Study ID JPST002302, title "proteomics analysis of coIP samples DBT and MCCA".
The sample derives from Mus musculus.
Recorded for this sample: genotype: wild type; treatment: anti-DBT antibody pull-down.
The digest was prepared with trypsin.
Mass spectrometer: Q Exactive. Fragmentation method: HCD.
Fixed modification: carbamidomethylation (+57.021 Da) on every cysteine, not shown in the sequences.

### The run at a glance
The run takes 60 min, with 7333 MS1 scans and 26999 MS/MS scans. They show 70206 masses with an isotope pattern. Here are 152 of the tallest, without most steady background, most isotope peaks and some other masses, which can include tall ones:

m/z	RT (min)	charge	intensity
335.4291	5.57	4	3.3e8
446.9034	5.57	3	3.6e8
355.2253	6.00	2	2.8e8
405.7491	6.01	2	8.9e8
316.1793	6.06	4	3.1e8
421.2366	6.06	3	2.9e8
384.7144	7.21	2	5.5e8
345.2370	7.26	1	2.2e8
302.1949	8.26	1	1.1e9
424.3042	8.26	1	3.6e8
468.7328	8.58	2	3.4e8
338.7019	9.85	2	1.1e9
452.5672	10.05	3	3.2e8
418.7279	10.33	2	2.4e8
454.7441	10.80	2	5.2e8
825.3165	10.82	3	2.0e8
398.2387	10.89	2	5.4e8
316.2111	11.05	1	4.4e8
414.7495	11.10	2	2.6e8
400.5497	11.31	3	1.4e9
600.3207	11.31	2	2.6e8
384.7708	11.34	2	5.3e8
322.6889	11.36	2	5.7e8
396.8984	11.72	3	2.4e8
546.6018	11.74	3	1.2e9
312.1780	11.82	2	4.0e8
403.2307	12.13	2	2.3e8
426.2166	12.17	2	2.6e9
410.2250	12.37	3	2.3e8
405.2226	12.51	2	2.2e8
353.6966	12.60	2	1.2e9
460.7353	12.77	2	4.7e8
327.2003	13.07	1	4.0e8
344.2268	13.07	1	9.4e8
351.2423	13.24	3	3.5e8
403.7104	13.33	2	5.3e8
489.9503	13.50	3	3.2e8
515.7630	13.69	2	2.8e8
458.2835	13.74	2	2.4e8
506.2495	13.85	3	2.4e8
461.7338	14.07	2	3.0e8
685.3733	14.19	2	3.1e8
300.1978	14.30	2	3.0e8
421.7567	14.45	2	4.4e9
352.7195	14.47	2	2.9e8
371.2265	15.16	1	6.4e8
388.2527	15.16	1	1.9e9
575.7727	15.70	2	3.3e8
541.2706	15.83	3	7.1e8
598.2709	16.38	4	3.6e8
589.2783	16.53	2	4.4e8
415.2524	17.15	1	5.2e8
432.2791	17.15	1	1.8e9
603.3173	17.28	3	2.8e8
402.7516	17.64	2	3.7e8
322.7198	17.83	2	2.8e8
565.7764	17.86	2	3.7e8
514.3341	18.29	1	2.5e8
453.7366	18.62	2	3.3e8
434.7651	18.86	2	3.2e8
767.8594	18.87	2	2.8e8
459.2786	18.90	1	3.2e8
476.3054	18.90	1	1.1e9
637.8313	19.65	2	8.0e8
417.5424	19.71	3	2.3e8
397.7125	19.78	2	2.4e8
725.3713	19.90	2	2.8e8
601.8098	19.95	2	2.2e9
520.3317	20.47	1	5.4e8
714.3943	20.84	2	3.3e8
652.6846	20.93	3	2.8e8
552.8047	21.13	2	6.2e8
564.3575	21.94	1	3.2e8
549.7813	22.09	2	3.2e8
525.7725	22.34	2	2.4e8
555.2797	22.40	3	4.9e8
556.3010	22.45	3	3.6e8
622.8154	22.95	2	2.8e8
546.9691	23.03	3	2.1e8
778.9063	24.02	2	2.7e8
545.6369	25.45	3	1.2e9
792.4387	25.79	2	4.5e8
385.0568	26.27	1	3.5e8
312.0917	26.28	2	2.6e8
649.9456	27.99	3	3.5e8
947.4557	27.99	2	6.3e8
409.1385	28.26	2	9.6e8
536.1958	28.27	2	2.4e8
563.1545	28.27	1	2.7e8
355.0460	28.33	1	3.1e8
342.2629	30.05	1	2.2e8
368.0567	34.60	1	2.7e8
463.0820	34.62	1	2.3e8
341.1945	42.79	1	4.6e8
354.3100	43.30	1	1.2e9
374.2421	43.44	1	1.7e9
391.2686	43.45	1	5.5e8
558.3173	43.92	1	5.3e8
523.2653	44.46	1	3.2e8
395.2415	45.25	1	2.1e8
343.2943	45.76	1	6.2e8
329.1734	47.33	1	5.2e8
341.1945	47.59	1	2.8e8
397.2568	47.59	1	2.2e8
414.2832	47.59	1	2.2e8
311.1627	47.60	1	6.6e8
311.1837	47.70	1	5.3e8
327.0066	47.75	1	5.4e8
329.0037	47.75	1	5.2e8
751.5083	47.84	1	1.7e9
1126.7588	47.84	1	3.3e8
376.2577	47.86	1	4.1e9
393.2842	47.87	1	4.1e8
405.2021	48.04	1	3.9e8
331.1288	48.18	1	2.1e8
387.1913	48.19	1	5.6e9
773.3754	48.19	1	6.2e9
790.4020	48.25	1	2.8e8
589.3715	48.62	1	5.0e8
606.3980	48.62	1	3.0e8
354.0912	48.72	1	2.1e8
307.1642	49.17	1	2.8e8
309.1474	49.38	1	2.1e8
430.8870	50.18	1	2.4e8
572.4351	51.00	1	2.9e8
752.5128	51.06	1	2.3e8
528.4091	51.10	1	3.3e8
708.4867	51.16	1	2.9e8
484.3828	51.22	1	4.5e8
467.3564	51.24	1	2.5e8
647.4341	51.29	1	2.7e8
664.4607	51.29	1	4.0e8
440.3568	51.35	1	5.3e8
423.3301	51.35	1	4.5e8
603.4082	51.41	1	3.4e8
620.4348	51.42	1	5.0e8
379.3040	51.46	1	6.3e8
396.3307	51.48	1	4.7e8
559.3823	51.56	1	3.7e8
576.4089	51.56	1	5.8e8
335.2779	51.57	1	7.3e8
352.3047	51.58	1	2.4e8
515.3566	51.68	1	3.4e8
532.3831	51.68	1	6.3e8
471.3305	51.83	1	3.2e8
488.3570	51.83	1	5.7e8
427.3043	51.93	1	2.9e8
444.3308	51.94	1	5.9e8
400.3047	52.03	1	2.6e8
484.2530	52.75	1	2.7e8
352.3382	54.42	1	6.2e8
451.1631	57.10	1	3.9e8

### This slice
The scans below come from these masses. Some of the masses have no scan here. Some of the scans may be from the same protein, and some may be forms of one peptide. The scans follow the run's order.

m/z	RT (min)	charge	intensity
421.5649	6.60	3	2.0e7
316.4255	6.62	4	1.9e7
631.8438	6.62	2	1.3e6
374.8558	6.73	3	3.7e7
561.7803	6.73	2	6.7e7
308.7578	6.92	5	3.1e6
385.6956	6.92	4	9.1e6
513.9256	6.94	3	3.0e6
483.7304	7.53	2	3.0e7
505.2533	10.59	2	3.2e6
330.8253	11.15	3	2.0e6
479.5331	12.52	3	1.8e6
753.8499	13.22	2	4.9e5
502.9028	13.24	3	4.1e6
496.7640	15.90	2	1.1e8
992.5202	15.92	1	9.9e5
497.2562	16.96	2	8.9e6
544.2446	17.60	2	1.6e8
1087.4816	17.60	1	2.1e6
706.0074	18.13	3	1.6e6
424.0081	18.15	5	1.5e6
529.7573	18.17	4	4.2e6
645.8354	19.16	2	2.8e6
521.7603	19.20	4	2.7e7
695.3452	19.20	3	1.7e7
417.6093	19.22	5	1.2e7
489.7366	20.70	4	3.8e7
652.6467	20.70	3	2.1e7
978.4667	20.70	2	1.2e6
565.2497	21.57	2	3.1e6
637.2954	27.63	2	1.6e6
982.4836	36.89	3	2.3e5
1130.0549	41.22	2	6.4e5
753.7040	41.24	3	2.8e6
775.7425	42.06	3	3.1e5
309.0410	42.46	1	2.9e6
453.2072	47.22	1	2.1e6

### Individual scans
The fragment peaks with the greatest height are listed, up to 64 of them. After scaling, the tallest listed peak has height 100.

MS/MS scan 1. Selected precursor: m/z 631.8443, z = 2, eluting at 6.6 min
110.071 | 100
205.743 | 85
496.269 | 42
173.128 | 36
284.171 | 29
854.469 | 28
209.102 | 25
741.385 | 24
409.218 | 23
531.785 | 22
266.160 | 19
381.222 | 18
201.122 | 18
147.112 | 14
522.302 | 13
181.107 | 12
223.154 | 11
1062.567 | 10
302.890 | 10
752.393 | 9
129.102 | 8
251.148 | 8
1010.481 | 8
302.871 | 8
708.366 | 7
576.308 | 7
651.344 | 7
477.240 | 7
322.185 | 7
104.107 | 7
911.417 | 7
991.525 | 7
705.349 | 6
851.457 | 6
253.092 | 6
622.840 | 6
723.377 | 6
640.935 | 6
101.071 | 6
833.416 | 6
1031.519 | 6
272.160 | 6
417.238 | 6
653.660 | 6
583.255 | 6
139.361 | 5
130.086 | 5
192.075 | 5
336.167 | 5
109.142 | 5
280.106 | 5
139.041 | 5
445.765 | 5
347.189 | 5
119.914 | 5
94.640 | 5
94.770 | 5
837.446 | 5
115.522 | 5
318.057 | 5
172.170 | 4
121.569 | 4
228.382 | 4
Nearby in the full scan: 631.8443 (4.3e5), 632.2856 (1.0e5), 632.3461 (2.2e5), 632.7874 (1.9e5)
Ion assignments: {"y1": 147.112, "y2": 284.171, "y6": 741.385, "y7": 854.469, "y8": 991.525, "y8^2": 496.269, "y9": 1062.567, "y9^2": 531.785, "b2": 201.122, "b3": 272.160, "b4": 409.218, "b5": 522.302, "b6": 651.344, "b7": 752.393, "b8": 851.457, "y1-H2O": 129.102, "y1-NH3": 130.086, "y2-H2O": 266.160, "y6-H2O": 723.377, "y7-NH3": 837.446, "a2": 173.128, "a4": 381.222, "p-H2O^2": 622.840, "int(AH-CO)": 181.107, "int(AH)": 209.102, "int(HI-CO)": 223.154, "int(HI)": 251.148, "int(AHI)": 322.185, "imm Q": 101.071, "imm H": 110.071}
Proposed peptides:
* TVAHIQ[Deamidated]TVQHK, 98%

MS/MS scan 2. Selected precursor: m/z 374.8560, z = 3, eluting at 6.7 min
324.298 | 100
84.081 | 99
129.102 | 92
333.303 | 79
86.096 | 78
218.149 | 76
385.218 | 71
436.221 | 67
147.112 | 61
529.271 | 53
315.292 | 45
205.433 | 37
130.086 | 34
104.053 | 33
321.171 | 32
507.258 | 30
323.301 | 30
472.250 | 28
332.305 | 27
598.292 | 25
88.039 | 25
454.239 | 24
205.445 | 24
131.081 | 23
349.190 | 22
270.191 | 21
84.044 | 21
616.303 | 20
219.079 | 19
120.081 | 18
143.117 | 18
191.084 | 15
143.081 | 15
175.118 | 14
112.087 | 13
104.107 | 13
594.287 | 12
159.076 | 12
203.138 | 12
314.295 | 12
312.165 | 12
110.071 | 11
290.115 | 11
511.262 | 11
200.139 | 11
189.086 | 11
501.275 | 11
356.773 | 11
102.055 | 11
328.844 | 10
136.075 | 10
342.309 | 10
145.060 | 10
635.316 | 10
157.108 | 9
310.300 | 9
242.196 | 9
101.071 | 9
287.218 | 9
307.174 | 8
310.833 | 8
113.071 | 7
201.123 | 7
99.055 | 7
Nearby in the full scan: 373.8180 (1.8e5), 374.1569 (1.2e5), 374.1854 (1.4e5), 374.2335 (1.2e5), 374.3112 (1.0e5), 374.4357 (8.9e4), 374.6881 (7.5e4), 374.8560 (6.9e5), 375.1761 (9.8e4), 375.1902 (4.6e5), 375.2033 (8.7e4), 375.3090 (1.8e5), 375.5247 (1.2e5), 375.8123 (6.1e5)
Ion assignments: {"y1": 147.112, "y2": 218.149, "y3": 349.190, "y4": 436.221, "y5": 507.258, "y6": 594.287, "b2": 270.191, "b3": 385.218, "b4": 472.250, "b5": 529.271, "b6": 616.303, "y1-H2O": 129.102, "y1-NH3": 130.086, "y2-H2O": 200.139, "y2-NH3": 201.123, "b4-H2O": 454.239, "b5-H2O": 511.262, "b6-H2O": 598.292, "a2": 242.196, "a5": 501.275, "int(SA-CO)": 131.081, "int(SG)": 145.060, "int(SA)": 159.076, "int(SM-CO)": 191.084, "int(SM)": 219.079, "int(ASM)": 290.115, "imm K-NH3": 84.081, "imm L/I": 86.096, "imm D": 88.039, "imm M": 104.053, "imm R-NH3": 112.087}
Proposed peptides:
* RLDSGSASMAK, 99%

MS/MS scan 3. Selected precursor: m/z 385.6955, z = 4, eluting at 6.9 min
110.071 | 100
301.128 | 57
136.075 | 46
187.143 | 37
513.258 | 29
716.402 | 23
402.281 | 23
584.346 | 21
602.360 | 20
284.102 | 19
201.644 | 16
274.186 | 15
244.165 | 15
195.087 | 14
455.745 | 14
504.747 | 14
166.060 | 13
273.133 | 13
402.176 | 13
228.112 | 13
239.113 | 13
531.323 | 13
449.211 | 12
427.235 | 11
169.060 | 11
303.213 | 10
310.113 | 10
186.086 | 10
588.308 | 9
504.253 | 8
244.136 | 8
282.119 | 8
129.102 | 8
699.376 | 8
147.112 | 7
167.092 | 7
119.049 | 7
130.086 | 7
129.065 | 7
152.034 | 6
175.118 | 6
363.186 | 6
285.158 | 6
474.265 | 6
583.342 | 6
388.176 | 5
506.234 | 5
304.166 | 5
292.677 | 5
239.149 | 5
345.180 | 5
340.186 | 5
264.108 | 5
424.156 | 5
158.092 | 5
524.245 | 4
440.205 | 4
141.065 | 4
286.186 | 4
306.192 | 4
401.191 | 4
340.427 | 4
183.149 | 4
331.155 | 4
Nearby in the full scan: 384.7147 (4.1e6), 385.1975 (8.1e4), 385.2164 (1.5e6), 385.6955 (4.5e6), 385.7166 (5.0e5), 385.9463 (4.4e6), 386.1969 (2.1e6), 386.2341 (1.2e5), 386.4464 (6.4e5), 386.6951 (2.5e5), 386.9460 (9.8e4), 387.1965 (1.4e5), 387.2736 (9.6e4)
Ion assignments: {"y1": 147.112, "y2": 303.213, "y3": 402.281, "y3^2": 201.644, "y4": 531.323, "y5": 602.360, "y6": 716.402, "y7^2": 427.235, "y7^3": 285.158, "y8^2": 455.745, "y8^3": 304.166, "y9^2": 513.258, "b2": 301.128, "b3": 402.176, "y1-H2O": 129.102, "y1-NH3": 130.086, "y2-NH3": 286.186, "y5-H2O": 584.346, "y5-H2O^2": 292.677, "y6-NH3": 699.376, "y9-H2O^2": 504.253, "y9-NH3^2": 504.747, "a2": 273.133, "int(NA-CO)": 158.092, "int(GH-CO)": 167.092, "int(NA)": 186.086, "int(GH)": 195.087, "int(HT)": 239.113, "int(N[Deamidated]GH)": 310.113, "int(N[Deamidated]GHN)": 424.156, "imm H": 110.071, "imm Y": 136.075}
Proposed peptides:
* YHTIN[Deamidated]GHNAEVRK, 99%

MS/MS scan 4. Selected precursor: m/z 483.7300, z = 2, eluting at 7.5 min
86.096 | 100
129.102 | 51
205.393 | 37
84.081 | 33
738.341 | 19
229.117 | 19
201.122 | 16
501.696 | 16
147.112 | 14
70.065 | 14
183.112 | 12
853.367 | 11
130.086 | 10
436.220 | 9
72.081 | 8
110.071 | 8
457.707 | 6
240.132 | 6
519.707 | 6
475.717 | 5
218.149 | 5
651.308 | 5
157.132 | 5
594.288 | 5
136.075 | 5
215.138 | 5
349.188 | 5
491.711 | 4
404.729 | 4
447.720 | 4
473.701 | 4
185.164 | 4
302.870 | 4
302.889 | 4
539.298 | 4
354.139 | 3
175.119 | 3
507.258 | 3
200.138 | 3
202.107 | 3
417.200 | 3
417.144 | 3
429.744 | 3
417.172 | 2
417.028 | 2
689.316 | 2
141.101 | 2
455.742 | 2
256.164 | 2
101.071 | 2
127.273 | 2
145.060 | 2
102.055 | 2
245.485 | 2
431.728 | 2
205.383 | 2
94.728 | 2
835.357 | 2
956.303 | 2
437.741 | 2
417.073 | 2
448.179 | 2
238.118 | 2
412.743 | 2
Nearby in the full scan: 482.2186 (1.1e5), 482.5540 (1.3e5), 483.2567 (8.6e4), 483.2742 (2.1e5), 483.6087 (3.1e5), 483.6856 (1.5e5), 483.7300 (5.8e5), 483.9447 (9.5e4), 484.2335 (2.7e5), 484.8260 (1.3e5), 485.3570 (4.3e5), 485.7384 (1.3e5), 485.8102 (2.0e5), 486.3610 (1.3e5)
Relative to scan 2, the neutral mass is about 156.10 Da lighter. The peaks in common include that scan's y1, y2, y3, y4, y5 and y6. Shifted by that mass: that scan's b3 to 229.117 (b2 here).
Ion assignments: {"y1": 147.112, "y2": 218.149, "y3": 349.188, "y4": 436.220, "y5": 507.258, "y6": 594.288, "y7": 651.308, "y8": 738.341, "y9": 853.367, "b2": 229.117, "y1-H2O": 129.102, "y1-NH3": 130.086, "y2-H2O": 200.138, "y9-H2O": 835.357, "a2": 201.122, "int(SG)": 145.060, "imm K-NH3": 84.081, "imm L/I": 86.096}
Proposed peptides:
* LDSGSASMAK, 99%

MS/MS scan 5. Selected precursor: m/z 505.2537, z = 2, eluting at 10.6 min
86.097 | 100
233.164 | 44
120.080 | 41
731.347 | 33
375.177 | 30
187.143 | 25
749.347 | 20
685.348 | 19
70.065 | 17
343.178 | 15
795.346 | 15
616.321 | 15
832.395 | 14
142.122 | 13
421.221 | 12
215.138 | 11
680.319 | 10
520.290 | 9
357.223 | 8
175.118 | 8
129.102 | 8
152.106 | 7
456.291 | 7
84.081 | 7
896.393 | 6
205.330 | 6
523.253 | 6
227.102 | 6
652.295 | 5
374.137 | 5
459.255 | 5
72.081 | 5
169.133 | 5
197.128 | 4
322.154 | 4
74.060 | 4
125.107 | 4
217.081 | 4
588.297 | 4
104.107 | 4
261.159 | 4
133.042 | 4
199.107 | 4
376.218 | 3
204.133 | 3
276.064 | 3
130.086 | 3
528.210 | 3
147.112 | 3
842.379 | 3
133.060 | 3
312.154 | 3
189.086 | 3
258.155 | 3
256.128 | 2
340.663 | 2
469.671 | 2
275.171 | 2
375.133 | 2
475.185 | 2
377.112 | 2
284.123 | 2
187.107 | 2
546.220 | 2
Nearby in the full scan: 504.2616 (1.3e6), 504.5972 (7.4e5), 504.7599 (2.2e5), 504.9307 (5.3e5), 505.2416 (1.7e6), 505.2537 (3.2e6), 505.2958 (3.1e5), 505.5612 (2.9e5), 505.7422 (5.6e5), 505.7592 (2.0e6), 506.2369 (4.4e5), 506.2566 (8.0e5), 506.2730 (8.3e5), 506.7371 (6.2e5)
Ion assignments: {"y1": 147.112, "y2": 204.133, "y3": 275.171, "y4": 376.218, "y5": 523.253, "y6": 652.295, "y7": 749.347, "y7^2": 375.177, "b2": 261.159, "y1-H2O": 129.102, "y1-NH3": 130.086, "y2-NH3": 187.107, "y5-CH4SO": 459.255, "y6-CH4SO": 588.297, "y7-CH4SO": 685.348, "y7-CH4SO^2": 343.178, "a2": 233.164, "int(PQ[Deamidated]-CO)": 199.107, "int(PQ[Deamidated])": 227.102, "int(PQ[Deamidated]M[Oxidation])": 374.137, "int(PQ[Deamidated]M[Oxidation]T)": 475.185, "int(PQ[Deamidated]M[Oxidation]TA)": 546.220, "imm P": 70.065, "imm T": 74.060, "imm K-NH3": 84.081, "imm L/I": 86.097, "imm F": 120.080}
Proposed peptides:
* FIPQ[Deamidated]M[Oxidation]TAGK, 99%

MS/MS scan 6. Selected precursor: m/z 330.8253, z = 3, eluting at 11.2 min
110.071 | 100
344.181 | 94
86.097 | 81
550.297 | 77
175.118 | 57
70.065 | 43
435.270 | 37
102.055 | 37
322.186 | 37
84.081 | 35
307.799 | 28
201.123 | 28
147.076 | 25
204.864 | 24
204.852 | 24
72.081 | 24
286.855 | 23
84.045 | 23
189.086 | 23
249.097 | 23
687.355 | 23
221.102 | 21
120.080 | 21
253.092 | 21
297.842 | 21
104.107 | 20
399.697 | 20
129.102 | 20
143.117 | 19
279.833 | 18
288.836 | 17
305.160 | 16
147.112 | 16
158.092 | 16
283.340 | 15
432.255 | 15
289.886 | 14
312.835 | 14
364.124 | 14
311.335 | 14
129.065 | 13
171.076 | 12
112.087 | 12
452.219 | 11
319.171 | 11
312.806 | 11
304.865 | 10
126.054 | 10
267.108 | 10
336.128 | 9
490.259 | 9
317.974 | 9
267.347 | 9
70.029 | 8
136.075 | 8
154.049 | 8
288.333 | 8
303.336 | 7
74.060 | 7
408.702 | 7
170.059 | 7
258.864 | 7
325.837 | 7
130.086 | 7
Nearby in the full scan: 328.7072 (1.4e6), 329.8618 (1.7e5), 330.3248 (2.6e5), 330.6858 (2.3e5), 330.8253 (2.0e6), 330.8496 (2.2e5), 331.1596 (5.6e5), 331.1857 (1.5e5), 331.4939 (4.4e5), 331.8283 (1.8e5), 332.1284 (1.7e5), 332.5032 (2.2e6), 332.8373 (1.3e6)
Ion assignments: {"y1": 175.118, "y2": 322.186, "y3": 435.270, "y4": 550.297, "y5": 687.355, "y5^2": 344.181, "y6^2": 408.702, "y7^2": 452.219, "y1-NH3": 158.092, "y2-NH3": 305.160, "y6-H2O^2": 399.697, "a2": 147.076, "int(EH-H2O)": 249.097, "int(HD)": 253.092, "int(EH)": 267.108, "imm E-H2O": 84.045, "imm L/I": 86.097, "imm E": 102.055, "imm H": 110.071, "imm R-NH3": 112.087, "imm F": 120.080}
Proposed peptides:
* SSEHDIFR, 99%

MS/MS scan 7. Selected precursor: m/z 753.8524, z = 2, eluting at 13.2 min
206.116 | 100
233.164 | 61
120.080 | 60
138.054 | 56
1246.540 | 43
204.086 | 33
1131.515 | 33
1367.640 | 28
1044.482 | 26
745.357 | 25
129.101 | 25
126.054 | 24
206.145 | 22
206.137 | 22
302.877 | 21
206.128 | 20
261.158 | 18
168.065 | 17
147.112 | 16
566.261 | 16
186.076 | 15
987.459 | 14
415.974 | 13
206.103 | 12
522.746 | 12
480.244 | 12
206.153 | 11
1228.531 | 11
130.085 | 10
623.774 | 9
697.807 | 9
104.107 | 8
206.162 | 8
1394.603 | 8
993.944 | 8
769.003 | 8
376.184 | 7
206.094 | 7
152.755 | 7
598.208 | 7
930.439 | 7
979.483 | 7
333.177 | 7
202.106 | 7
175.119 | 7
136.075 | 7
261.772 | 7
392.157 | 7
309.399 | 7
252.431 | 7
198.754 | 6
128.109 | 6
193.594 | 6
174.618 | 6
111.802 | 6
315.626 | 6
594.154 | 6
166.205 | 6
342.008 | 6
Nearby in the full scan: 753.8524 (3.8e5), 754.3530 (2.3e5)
Ion assignments: {"y1": 147.112, "y3": 333.177, "y4": 480.244, "y6": 745.357, "y9": 930.439, "y10": 987.459, "y11": 1044.482, "y11^2": 522.746, "y12": 1131.515, "y12^2": 566.261, "y13": 1246.540, "y13^2": 623.774, "b2": 261.158, "b3": 376.184, "y1-H2O": 129.101, "y1-NH3": 130.085, "y13-H2O": 1228.531, "a2": 233.164, "imm F": 120.080}
Proposed peptides:
* IFDSGGGGAHQFGEK, 99%

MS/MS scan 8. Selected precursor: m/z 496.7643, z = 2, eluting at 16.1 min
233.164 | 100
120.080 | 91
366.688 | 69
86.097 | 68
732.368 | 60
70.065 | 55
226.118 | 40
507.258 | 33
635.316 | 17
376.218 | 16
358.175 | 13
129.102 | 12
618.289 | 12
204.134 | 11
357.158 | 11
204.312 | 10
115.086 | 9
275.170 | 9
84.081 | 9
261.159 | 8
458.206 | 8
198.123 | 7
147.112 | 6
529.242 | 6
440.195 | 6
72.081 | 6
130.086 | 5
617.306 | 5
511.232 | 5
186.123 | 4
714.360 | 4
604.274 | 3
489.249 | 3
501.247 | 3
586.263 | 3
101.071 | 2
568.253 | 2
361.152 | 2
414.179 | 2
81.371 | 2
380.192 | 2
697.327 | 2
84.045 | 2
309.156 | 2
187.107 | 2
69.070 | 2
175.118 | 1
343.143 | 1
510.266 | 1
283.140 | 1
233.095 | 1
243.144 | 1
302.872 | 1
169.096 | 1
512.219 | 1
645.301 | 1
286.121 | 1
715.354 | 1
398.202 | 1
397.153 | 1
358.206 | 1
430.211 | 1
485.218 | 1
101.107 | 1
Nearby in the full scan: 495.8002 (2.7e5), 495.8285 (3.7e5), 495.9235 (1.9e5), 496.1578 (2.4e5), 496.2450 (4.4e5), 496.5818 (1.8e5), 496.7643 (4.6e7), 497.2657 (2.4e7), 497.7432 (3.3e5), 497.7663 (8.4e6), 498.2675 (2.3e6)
Relative to scan 5, the neutral mass is about 16.98 Da lighter. Shared peaks include scan 5's b2, y1, y2, y3 and y4. Shifted by that mass, divided by the ion's charge: scan 5's y6 to 635.316, y7 to 732.368, y7^2 to 366.688.
Ion assignments: {"y1": 147.112, "y2": 204.134, "y3": 275.170, "y4": 376.218, "y5": 507.258, "y6": 635.316, "y7": 732.368, "y7^2": 366.688, "b2": 261.159, "b5": 617.306, "y1-H2O": 129.102, "y1-NH3": 130.086, "y2-H2O": 186.123, "y2-NH3": 187.107, "y4-H2O": 358.206, "y5-H2O": 489.249, "y6-NH3": 618.289, "y6-H2O^2": 309.156, "y7-H2O": 714.360, "y7-NH3^2": 358.175, "a2": 233.164, "int(PQ-CO)": 198.123, "int(PQ)": 226.118, "int(MT)": 233.095, "int(QMT-H2O)": 343.143, "int(PQM)": 357.158, "int(QMT)": 361.152, "int(PQMT)": 458.206, "int(PQMTA)": 529.242, "int(PQMTAG)": 586.263, "imm P": 70.065, "imm Q-NH3": 84.045, "imm K-NH3": 84.081, "imm L/I": 86.097, "imm Q": 101.071, "imm K": 101.107, "imm F": 120.080}
Proposed peptides:
* FIPQMTAGK, 99%

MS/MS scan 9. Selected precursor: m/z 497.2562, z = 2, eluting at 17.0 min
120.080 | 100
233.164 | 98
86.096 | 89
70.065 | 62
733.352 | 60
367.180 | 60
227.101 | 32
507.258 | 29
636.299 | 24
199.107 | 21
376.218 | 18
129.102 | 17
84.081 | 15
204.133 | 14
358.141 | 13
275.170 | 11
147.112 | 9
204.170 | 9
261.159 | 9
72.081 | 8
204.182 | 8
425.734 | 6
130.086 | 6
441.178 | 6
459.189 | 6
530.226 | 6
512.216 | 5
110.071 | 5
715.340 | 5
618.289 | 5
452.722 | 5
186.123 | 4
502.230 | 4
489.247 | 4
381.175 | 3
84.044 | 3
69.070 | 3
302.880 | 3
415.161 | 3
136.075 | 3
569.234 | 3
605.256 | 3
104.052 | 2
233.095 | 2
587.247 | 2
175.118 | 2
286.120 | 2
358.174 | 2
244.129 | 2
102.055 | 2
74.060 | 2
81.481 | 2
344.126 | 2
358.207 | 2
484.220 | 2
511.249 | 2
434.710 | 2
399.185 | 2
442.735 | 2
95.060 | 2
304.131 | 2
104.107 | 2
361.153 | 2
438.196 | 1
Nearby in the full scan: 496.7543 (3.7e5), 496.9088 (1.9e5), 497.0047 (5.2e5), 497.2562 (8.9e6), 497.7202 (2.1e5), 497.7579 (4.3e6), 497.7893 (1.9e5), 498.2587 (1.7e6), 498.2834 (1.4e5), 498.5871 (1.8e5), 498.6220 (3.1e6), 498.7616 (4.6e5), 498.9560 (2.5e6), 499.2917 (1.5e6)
Compared with scan 8, this peptide measures about 0.98 Da heavier. The peaks in common include that scan's b2, y1, y2, y3, y4 and y5. Shifted by that mass, divided by the ion's charge: that scan's b5 to 618.289, y6 to 636.299, y7 to 733.352, y7^2 to 367.180.
Ion assignments: {"y1": 147.112, "y2": 204.133, "y3": 275.170, "y4": 376.218, "y5": 507.258, "y6": 636.299, "y7": 733.352, "y7^2": 367.180, "b2": 261.159, "b3": 358.207, "b5": 618.289, "y1-H2O": 129.102, "y1-NH3": 130.086, "y2-H2O": 186.123, "y5-H2O": 489.247, "y7-H2O": 715.340, "y7-H2O^2": 358.174, "a2": 233.164, "int(PQ[Deamidated]-CO)": 199.107, "int(PQ[Deamidated])": 227.101, "int(MT)": 233.095, "int(MTA-H2O)": 286.120, "int(MTA)": 304.131, "int(PQ[Deamidated]M)": 358.141, "int(MTAG)": 361.153, "int(PQ[Deamidated]MT)": 459.189, "int(PQ[Deamidated]MTA)": 530.226, "int(PQ[Deamidated]MTAG)": 587.247, "imm P": 70.065, "imm T": 74.060, "imm K-NH3": 84.081, "imm L/I": 86.096, "imm M": 104.052, "imm F": 120.080}
Proposed peptides:
* FIPQ[Deamidated]MTAGK, 99%

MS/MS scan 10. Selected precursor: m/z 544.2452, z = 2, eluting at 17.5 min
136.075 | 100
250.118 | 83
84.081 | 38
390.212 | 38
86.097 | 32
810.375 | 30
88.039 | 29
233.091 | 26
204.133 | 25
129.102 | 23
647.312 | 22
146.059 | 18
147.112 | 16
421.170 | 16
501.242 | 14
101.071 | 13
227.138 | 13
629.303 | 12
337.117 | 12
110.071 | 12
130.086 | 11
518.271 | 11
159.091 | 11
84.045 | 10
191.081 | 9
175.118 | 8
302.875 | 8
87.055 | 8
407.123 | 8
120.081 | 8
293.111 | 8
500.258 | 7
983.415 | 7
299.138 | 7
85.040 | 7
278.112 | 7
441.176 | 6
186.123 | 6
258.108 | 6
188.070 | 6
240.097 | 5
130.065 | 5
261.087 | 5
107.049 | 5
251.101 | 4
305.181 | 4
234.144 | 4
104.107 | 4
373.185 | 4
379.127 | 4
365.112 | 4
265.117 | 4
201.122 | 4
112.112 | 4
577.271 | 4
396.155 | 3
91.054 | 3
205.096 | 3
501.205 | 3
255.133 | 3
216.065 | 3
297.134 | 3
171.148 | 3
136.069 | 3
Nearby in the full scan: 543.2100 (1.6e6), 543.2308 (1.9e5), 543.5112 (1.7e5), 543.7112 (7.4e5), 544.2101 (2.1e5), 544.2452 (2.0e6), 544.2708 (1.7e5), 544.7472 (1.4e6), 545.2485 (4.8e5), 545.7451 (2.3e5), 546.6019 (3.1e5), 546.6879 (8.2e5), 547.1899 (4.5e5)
Ion assignments: {"y1": 147.112, "y2": 204.133, "y3": 390.212, "y4": 518.271, "y5": 647.312, "y6": 810.375, "b2": 278.112, "b3": 441.176, "y1-H2O": 129.102, "y1-NH3": 130.086, "y2-H2O": 186.123, "y3-NH3": 373.185, "y4-H2O": 500.258, "y4-NH3": 501.242, "y5-H2O": 629.303, "b2-NH3": 261.087, "a1": 87.055, "a2": 250.118, "int(EQ-H2O)": 240.097, "int(EQ)": 258.108, "int(YE-CO)": 265.117, "int(YE)": 293.111, "int(YEQ)": 421.170, "int(EQWG)": 501.205, "imm E-H2O": 84.045, "imm K-NH3": 84.081, "imm Q": 101.071, "imm Y": 136.075, "imm W": 159.091}
Proposed peptides:
* NYYEQWGK, 99%

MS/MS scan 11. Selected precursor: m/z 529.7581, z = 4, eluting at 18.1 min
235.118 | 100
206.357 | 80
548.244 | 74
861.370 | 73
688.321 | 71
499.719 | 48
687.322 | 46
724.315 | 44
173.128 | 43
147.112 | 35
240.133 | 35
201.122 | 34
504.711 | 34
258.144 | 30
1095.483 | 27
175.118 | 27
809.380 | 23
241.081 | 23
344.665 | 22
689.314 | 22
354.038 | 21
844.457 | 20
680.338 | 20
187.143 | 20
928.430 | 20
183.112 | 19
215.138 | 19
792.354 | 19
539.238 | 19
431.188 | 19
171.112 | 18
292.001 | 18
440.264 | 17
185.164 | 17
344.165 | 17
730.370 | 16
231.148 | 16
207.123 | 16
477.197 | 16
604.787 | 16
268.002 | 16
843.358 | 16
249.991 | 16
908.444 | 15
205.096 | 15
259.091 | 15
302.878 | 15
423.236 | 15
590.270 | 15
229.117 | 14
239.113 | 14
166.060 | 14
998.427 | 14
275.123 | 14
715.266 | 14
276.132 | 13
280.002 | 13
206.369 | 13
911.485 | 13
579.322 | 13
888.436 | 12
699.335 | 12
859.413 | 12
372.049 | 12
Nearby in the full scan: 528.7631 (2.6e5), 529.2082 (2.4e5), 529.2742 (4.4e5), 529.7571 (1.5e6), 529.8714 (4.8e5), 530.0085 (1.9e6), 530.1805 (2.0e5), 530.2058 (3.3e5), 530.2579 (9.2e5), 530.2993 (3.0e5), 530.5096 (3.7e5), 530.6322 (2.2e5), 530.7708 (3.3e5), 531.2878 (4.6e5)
Ion assignments: {"y1": 147.112, "y5": 724.315, "y6": 861.370, "y6^2": 431.188, "y7": 998.427, "y7^2": 499.719, "y8": 1095.483, "y8^2": 548.244, "y9^2": 604.787, "b3": 423.236, "b5": 680.338, "b6": 809.380, "b7": 908.444, "y2-H2O": 258.144, "y3-NH3": 477.197, "y6-H2O": 843.358, "y8-H2O^2": 539.238, "b6-NH3": 792.354}
Proposed peptides:
* KFFQEEVIPHHTEW[Dioxidation]EK, 90%

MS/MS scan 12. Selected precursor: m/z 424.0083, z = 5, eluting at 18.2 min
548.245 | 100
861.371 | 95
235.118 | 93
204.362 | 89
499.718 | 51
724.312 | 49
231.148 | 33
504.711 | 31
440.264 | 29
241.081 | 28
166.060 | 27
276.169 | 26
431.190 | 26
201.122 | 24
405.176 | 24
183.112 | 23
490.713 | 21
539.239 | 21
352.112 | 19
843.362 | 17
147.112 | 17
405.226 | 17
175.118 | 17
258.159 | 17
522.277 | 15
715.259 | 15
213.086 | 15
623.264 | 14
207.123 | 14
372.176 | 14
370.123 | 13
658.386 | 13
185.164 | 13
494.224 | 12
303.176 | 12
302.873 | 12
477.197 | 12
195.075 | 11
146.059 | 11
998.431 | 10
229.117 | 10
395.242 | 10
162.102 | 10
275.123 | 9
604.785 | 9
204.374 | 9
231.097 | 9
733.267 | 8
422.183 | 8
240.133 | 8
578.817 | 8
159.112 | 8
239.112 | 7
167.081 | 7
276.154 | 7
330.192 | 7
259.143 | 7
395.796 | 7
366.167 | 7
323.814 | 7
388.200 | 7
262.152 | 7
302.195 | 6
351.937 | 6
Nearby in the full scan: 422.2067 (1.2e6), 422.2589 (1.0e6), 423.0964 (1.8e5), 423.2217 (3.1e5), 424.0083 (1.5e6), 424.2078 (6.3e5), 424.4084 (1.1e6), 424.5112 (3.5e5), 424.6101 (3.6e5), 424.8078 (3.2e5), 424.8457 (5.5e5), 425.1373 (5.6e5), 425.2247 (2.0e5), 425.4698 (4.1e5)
Same neutral mass as scan 11, in a different charge state and at about the same time. Recurring here: that scan's y1, y5, y6, y6^2, y7, y7^2, y8^2 and y9^2.
Ion assignments: {"y1": 147.112, "y2": 276.154, "y3": 494.224, "y4": 623.264, "y5": 724.312, "y6": 861.371, "y6^2": 431.190, "y7": 998.431, "y7^2": 499.718, "y8^2": 548.245, "y9^2": 604.785, "b2": 276.169, "y3-NH3": 477.197, "y6-H2O": 843.362, "y6-H2O^2": 422.183, "y7-H2O^2": 490.713, "y8-H2O^2": 539.239, "b2-H2O": 258.159, "b2-NH3": 259.143, "b3-H2O": 405.226, "a3": 395.242, "int(EV-CO)": 201.122, "int(PH-CO)": 207.123, "int(TE-H2O)": 213.086, "int(EV)": 229.117, "int(TE)": 231.097, "int(PH)": 235.118, "int(HT)": 239.112, "int(HH)": 275.123, "int(PHH)": 372.176, "int(FQE)": 405.176}
Proposed peptides:
* KFFQEEVIPHHTEW[Dioxidation]EK, 90%

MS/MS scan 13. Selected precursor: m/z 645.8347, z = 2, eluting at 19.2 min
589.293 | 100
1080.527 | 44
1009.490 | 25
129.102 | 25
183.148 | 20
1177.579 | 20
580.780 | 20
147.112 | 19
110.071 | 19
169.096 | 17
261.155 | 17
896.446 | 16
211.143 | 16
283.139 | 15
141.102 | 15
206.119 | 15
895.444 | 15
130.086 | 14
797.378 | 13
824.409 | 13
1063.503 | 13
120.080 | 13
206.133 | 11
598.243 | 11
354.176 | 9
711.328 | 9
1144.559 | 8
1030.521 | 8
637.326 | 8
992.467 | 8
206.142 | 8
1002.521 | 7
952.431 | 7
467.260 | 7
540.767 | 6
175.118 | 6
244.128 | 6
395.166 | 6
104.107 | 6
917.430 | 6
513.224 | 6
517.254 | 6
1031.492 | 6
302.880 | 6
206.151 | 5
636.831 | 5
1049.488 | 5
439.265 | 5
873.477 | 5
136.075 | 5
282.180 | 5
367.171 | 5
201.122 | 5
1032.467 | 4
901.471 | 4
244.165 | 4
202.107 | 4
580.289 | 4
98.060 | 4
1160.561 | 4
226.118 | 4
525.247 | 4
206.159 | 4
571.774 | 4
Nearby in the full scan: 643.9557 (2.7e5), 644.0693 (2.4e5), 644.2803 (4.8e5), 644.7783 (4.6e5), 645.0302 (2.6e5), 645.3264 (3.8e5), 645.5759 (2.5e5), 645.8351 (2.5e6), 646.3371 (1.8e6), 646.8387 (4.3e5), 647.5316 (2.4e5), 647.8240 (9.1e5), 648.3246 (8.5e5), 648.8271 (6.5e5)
Ion assignments: {"y1": 147.112, "y2": 261.155, "y5": 598.243, "y6": 711.328, "y7": 824.409, "y8": 895.444, "y9": 1009.490, "y10": 1080.527, "y10^2": 540.767, "y11": 1177.579, "y11^2": 589.293, "b2": 211.143, "b3": 282.180, "b5": 467.260, "b9": 901.471, "b10": 1030.521, "b11": 1144.559, "y1-H2O": 129.102, "y1-NH3": 130.086, "y2-NH3": 244.128, "y9-NH3": 992.467, "y10-NH3": 1063.503, "y11-NH3": 1160.561, "y11-H2O^2": 580.289, "y11-NH3^2": 580.780, "a2": 183.148, "a5": 439.265, "a9": 873.477, "a10": 1002.521, "p-H2O^2": 636.831, "p-NH3^2": 637.326, "int(PA-CO)": 141.102, "int(PA)": 169.096, "int(PAN)": 283.139, "int(PANA)": 354.176, "y8 iso1": 896.446}
Proposed peptides:
* LPANALLGEENK plus a sodium ion in place of a proton (+21.982 Da), site not determined, 90%

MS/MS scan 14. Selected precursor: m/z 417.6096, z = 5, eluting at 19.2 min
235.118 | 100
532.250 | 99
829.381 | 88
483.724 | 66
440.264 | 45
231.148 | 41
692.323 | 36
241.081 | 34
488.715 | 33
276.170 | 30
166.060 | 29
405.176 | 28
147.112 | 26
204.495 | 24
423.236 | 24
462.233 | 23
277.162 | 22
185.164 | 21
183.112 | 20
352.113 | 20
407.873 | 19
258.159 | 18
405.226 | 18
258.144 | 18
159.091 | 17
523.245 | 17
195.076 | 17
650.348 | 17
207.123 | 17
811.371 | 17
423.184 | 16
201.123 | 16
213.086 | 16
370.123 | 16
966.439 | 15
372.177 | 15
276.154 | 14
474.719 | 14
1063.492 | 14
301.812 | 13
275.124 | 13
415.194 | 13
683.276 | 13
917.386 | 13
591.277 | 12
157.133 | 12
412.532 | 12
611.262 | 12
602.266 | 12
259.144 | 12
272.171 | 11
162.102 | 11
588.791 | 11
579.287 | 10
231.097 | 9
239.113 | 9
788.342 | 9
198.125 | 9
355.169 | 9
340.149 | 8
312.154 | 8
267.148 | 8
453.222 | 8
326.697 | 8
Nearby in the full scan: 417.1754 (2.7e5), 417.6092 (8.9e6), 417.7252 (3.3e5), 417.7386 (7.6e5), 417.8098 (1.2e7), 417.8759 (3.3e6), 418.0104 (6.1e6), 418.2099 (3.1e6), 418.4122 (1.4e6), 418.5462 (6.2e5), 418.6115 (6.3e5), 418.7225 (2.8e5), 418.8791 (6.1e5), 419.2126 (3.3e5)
Compared with scan 11, the neutral mass is about 31.99 Da lighter. Shared peaks include scan 11's b3 and y1. Moved by the same mass, divided by the ion's charge: scan 11's y5 to 692.323, y6 to 829.381, y6^2 to 415.194, y7 to 966.439, y7^2 to 483.724.
Ion assignments: {"y1": 147.112, "y2": 276.154, "y3": 462.233, "y4": 591.277, "y5": 692.323, "y6": 829.381, "y6^2": 415.194, "y7": 966.439, "y7^2": 483.724, "y8": 1063.492, "y8^2": 532.250, "y8^3": 355.169, "y9^2": 588.791, "b2": 276.170, "b3": 423.236, "y2-H2O": 258.144, "y6-H2O": 811.371, "y7-H2O^2": 474.719, "y8-H2O^2": 523.245, "b2-H2O": 258.159, "b2-NH3": 259.144, "b3-H2O": 405.226, "b4-H2O^2": 267.148, "int(PH-CO)": 207.123, "int(TE-H2O)": 213.086, "int(TE)": 231.097, "int(PH)": 235.118, "int(HT)": 239.113, "int(HH)": 275.124, "int(PHH)": 372.177, "int(FQE)": 405.176, "int(PHHTE)": 602.266, "int(PHHTEW)": 788.342, "imm W": 159.091}
Proposed peptides:
* KFFQEEVIPHHTEWEK, 99%

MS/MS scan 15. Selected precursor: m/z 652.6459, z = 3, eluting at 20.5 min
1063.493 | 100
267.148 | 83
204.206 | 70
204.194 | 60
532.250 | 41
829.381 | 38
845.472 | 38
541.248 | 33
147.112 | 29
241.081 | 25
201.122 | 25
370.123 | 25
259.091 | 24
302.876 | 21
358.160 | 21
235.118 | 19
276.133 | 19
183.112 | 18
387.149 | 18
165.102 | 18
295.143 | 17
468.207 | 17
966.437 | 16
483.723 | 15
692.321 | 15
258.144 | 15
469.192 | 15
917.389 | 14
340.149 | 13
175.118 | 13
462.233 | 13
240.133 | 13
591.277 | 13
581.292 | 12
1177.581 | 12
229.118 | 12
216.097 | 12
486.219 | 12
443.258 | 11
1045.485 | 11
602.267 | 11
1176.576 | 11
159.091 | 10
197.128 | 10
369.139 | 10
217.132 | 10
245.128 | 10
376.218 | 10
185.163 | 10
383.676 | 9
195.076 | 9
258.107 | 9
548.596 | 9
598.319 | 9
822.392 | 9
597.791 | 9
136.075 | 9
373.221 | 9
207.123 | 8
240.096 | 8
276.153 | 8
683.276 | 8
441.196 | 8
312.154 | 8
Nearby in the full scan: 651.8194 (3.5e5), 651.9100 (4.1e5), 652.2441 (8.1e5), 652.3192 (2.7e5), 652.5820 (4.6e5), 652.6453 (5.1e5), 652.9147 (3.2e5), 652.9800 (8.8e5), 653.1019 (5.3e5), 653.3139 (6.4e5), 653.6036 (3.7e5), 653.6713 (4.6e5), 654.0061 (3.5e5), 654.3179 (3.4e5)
Against scan 14, the neutral mass is about 128.10 Da lighter. The peaks in common include scan 14's y3, y4, y5, y6, y7, y7^2, y8 and y8^2. Moved by the same mass: scan 14's b3 to 295.143 (b2 here).
Ion assignments: {"y1": 147.112, "y2": 276.153, "y3": 462.233, "y4": 591.277, "y5": 692.321, "y6": 829.381, "y7": 966.437, "y7^2": 483.723, "y8": 1063.493, "y8^2": 532.250, "y9": 1176.576, "b2": 295.143, "y2-H2O": 258.144, "y8-H2O": 1045.485, "y13-H2O^2": 822.392, "a2": 267.148, "int(EEV-H2O)": 340.149, "int(EEV)": 358.160, "int(QEE-H2O)": 369.139, "int(QEE)": 387.149, "int(QEEV)": 486.219, "int(PHHTE)": 602.267, "imm W": 159.091, "y9 iso1": 1177.581}
Proposed peptides:
* FFQEEVIPHHTEWEK, 99%

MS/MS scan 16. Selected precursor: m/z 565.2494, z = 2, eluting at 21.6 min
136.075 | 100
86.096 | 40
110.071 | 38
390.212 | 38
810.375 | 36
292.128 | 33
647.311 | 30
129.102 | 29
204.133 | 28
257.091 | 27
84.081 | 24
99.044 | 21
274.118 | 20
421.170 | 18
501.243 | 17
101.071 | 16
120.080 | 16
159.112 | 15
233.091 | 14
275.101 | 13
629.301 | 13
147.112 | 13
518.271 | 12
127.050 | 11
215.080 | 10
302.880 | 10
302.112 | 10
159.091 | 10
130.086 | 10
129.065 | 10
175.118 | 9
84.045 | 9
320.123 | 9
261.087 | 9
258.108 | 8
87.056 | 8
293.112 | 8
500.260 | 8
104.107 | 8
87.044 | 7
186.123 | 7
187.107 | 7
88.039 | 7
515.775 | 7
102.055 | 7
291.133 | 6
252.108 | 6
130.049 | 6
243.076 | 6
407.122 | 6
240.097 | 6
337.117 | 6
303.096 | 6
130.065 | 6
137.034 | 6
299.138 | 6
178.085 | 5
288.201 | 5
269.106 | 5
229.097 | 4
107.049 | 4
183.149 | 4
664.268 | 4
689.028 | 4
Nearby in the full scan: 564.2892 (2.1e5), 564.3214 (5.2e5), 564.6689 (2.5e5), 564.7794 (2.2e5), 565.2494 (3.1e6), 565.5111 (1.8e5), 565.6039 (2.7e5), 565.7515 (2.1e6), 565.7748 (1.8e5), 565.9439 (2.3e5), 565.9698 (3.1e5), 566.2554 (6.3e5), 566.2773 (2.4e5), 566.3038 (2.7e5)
Against scan 10, this peptide measures about 42.01 Da heavier. Shared peaks include that scan's y1, y2, y3, y4, y5 and y6. Moved by the same mass: that scan's b2 to 320.123.
Ion assignments: {"y1": 147.112, "y2": 204.133, "y3": 390.212, "y4": 518.271, "y5": 647.311, "y6": 810.375, "b2": 320.123, "y1-H2O": 129.102, "y1-NH3": 130.086, "y2-H2O": 186.123, "y2-NH3": 187.107, "y4-H2O": 500.260, "y4-NH3": 501.243, "y5-H2O": 629.301, "b2-H2O": 302.112, "b2-NH3": 303.096, "a1": 129.065, "a2": 292.128, "int(EQ-H2O)": 240.097, "int(EQ)": 258.108, "int(YE-H2O)": 275.101, "int(YE)": 293.112, "int(YEQ)": 421.170, "imm E-H2O": 84.045, "imm K-NH3": 84.081, "imm N": 87.056, "imm Q": 101.071, "imm E": 102.055, "imm Y": 136.075, "imm W": 159.091}
Proposed peptides:
* [Acetyl]-NYYEQWGK, 80%
* something unlisted, 20%

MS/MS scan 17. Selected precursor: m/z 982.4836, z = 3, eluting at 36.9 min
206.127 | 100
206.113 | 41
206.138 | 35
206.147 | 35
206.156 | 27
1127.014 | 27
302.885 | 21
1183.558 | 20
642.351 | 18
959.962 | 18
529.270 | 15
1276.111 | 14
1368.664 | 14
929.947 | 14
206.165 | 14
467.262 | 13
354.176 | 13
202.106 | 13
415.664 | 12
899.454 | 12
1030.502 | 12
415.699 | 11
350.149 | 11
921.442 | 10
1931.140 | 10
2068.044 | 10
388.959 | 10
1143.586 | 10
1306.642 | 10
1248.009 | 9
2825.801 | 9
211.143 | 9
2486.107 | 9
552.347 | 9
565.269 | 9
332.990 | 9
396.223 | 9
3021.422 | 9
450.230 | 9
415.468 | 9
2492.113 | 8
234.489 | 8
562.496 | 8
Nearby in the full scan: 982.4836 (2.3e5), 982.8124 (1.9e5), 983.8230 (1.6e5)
Ion assignments: {"y4": 529.270, "y5": 642.351, "y7": 899.454, "y7^2": 450.230, "y9": 1143.586, "y10": 1306.642, "y18^2": 1127.014, "y19^2": 1183.558, "b2": 211.143, "b4": 396.223, "b5": 467.262, "b10": 1030.502, "int(PANA)": 354.176}
Proposed peptides:
* LPANALLGEENKGFYYLMQELPQER with a sodium ion in place of a proton (+21.982 Da); the site is not settled, 40%
* something unlisted, 60%

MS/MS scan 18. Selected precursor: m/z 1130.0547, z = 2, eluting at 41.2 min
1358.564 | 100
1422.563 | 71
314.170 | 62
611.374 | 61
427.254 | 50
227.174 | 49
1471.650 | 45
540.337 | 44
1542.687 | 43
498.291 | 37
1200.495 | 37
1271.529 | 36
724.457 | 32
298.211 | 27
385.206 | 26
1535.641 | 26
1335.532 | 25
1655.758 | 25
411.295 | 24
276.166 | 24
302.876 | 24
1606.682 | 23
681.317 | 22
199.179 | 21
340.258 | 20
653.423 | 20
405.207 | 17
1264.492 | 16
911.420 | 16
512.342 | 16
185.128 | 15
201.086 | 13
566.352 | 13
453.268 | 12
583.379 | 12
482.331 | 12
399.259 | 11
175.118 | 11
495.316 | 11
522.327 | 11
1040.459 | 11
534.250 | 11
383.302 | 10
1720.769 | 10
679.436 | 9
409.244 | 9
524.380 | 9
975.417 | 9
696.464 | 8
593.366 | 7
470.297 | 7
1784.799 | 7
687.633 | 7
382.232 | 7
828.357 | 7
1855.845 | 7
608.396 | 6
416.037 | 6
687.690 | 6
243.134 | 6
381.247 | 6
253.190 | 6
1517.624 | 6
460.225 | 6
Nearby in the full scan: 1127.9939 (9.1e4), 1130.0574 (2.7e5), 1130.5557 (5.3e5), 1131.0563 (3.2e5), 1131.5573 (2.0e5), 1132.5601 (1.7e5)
Ion assignments: {"y1": 175.118, "y2": 276.166, "y3": 405.207, "y4": 534.250, "y5": 681.317, "y6": 828.357, "y7": 975.417, "y9": 1264.492, "y10": 1335.532, "y11": 1422.563, "y12": 1535.641, "y13": 1606.682, "b2": 227.174, "b3": 340.258, "b4": 411.295, "b5": 540.337, "b6": 653.423, "b7": 724.457, "y7-CH4SO": 911.420, "y8-CH4SO": 1040.459, "y9-CH4SO": 1200.495, "y10-CH4SO": 1271.529, "y11-CH4SO": 1358.564, "y12-CH4SO": 1471.650, "y12-H2O": 1517.624, "y13-CH4SO": 1542.687, "y14-CH4SO": 1655.758, "y15-CH4SO": 1784.799, "y16-CH4SO": 1855.845, "b5-H2O": 522.327, "a2": 199.179, "a4": 383.302, "a5": 512.342, "a7": 696.464, "int(LIA)": 298.211, "int(IAE)": 314.170, "int(AELA)": 385.206, "int(LIAE)": 427.254}
Proposed peptides:
* LLIAELAISACEFM[Oxidation]FEETR, 99%

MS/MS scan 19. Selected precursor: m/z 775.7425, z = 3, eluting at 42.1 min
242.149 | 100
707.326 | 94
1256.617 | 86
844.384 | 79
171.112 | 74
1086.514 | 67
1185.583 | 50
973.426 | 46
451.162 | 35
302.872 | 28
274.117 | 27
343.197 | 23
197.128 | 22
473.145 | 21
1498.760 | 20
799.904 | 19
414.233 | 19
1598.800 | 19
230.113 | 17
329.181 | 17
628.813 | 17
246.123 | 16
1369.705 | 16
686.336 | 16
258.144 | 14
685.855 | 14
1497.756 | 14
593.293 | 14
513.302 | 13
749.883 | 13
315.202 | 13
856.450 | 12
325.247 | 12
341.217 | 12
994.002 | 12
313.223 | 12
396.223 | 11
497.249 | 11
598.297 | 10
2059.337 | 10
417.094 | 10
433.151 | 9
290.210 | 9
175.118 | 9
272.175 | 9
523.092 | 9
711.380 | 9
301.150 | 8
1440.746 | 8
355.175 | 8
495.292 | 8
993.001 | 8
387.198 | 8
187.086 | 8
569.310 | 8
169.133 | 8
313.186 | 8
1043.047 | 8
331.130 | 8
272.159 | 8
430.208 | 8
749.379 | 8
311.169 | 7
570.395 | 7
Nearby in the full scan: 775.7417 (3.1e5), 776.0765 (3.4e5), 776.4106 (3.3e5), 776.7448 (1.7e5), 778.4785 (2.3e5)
Ion assignments: {"y1": 175.118, "y6": 707.326, "y7": 844.384, "y8": 973.426, "y9": 1086.514, "y10": 1185.583, "y10^2": 593.293, "y11": 1256.617, "y11^2": 628.813, "y12": 1369.705, "y13": 1440.746, "y14": 1497.756, "y14^2": 749.379, "y15": 1598.800, "y15^2": 799.904, "y16^2": 856.450, "y18^2": 993.001, "b2": 171.112, "b3": 242.149, "b4": 341.217, "a4": 313.223, "int(TGA)": 230.113, "int(SW-CO)": 246.123, "int(AVS)": 258.144, "int(LTG)": 272.159, "int(SW)": 274.117, "int(GAIA)": 313.186, "int(LTGA)": 343.197, "int(SWL)": 387.198, "y14^2 iso1": 749.883, "y14 iso1": 1498.760}
Proposed peptides:
* GLAVSWLTGAIAVLEHPCAFGR, 99%

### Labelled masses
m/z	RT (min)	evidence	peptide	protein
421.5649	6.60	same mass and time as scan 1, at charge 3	TVAHIQ[Deamidated]TVQHK	Acadl
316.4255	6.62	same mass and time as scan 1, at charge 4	TVAHIQ[Deamidated]TVQHK	Acadl
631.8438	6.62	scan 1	TVAHIQ[Deamidated]TVQHK	Acadl
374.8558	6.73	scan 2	RLDSGSASMAK	Acadl
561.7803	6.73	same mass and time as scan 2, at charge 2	RLDSGSASMAK	Acadl
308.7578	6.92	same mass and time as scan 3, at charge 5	YHTIN[Deamidated]GHNAEVRK	Hnrnpa2b1
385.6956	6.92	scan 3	YHTIN[Deamidated]GHNAEVRK	Hnrnpa2b1
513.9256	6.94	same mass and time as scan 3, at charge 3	YHTIN[Deamidated]GHNAEVRK	Hnrnpa2b1
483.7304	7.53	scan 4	LDSGSASMAK	Acadl
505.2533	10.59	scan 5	FIPQ[Deamidated]M[Oxidation]TAGK	Acadl
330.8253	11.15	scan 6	SSEHDIFR	Acadl
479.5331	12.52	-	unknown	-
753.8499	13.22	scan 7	IFDSGGGGAHQFGEK	Nhlrc1
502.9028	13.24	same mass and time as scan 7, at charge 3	IFDSGGGGAHQFGEK	Nhlrc1
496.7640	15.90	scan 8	FIPQMTAGK	Acadl
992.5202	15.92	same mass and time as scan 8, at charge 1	FIPQMTAGK	Acadl
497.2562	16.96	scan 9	FIPQ[Deamidated]MTAGK	Acadl
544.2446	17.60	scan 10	NYYEQWGK	Hnrnpa2b1
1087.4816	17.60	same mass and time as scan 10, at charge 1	NYYEQWGK	Hnrnpa2b1
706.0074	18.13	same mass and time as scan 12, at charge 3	KFFQEEVIPHHTEW[Dioxidation]EK	Acadl
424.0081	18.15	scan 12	KFFQEEVIPHHTEW[Dioxidation]EK	Acadl
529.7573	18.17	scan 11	KFFQEEVIPHHTEW[Dioxidation]EK	Acadl
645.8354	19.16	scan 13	LPANALLGEENK with a sodium ion in place of a proton (+21.982 Da); the site is not settled	Acadl
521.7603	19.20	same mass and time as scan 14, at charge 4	KFFQEEVIPHHTEWEK	Acadl
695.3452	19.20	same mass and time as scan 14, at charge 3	KFFQEEVIPHHTEWEK	Acadl
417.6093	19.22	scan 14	KFFQEEVIPHHTEWEK	Acadl
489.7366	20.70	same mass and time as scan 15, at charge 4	FFQEEVIPHHTEWEK	Acadl
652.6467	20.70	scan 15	FFQEEVIPHHTEWEK	Acadl
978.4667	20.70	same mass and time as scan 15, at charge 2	FFQEEVIPHHTEWEK	Acadl
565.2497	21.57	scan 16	[Acetyl]-NYYEQWGK (uncertain)	Hnrnpa2b1, if the peptide is right
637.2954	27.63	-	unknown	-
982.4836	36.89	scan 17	LPANALLGEENKGFYYLMQELPQER with a sodium ion in place of a proton (+21.982 Da); the site is not settled (only a guess)	Acadl, if the peptide is right
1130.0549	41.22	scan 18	LLIAELAISACEFM[Oxidation]FEETR	Acadl
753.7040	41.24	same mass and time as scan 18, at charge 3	LLIAELAISACEFM[Oxidation]FEETR	Acadl
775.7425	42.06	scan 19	GLAVSWLTGAIAVLEHPCAFGR	Nhlrc1
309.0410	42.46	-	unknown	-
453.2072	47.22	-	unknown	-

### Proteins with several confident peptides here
- Scans 1, 2, 4, 5, 6, 8, 9, 11, 12, 13, 14, 15 and 18: 9 peptides of Long-chain specific acyl-CoA dehydrogenase, mitochondrial (Acadl, P51174). These scans cover residues 54-61, 66-81, 157-165, 268-279, 293-311, 323-333 and 359-369 of its 430 residues. Scan 17 may belong here too.
- Scans 3 and 10: 2 peptides of Heterogeneous nuclear ribonucleoproteins A2/B1 (Hnrnpa2b1, O88569). These scans cover residues 39-46 and 174-186 of its 353 residues. Scan 16 may belong here too.
- Scans 7 and 19: 2 peptides of E3 ubiquitin-protein ligase NHLRC1 (Nhlrc1, Q8BR37). These scans cover residues 155-169 and 268-289 of its 401 residues.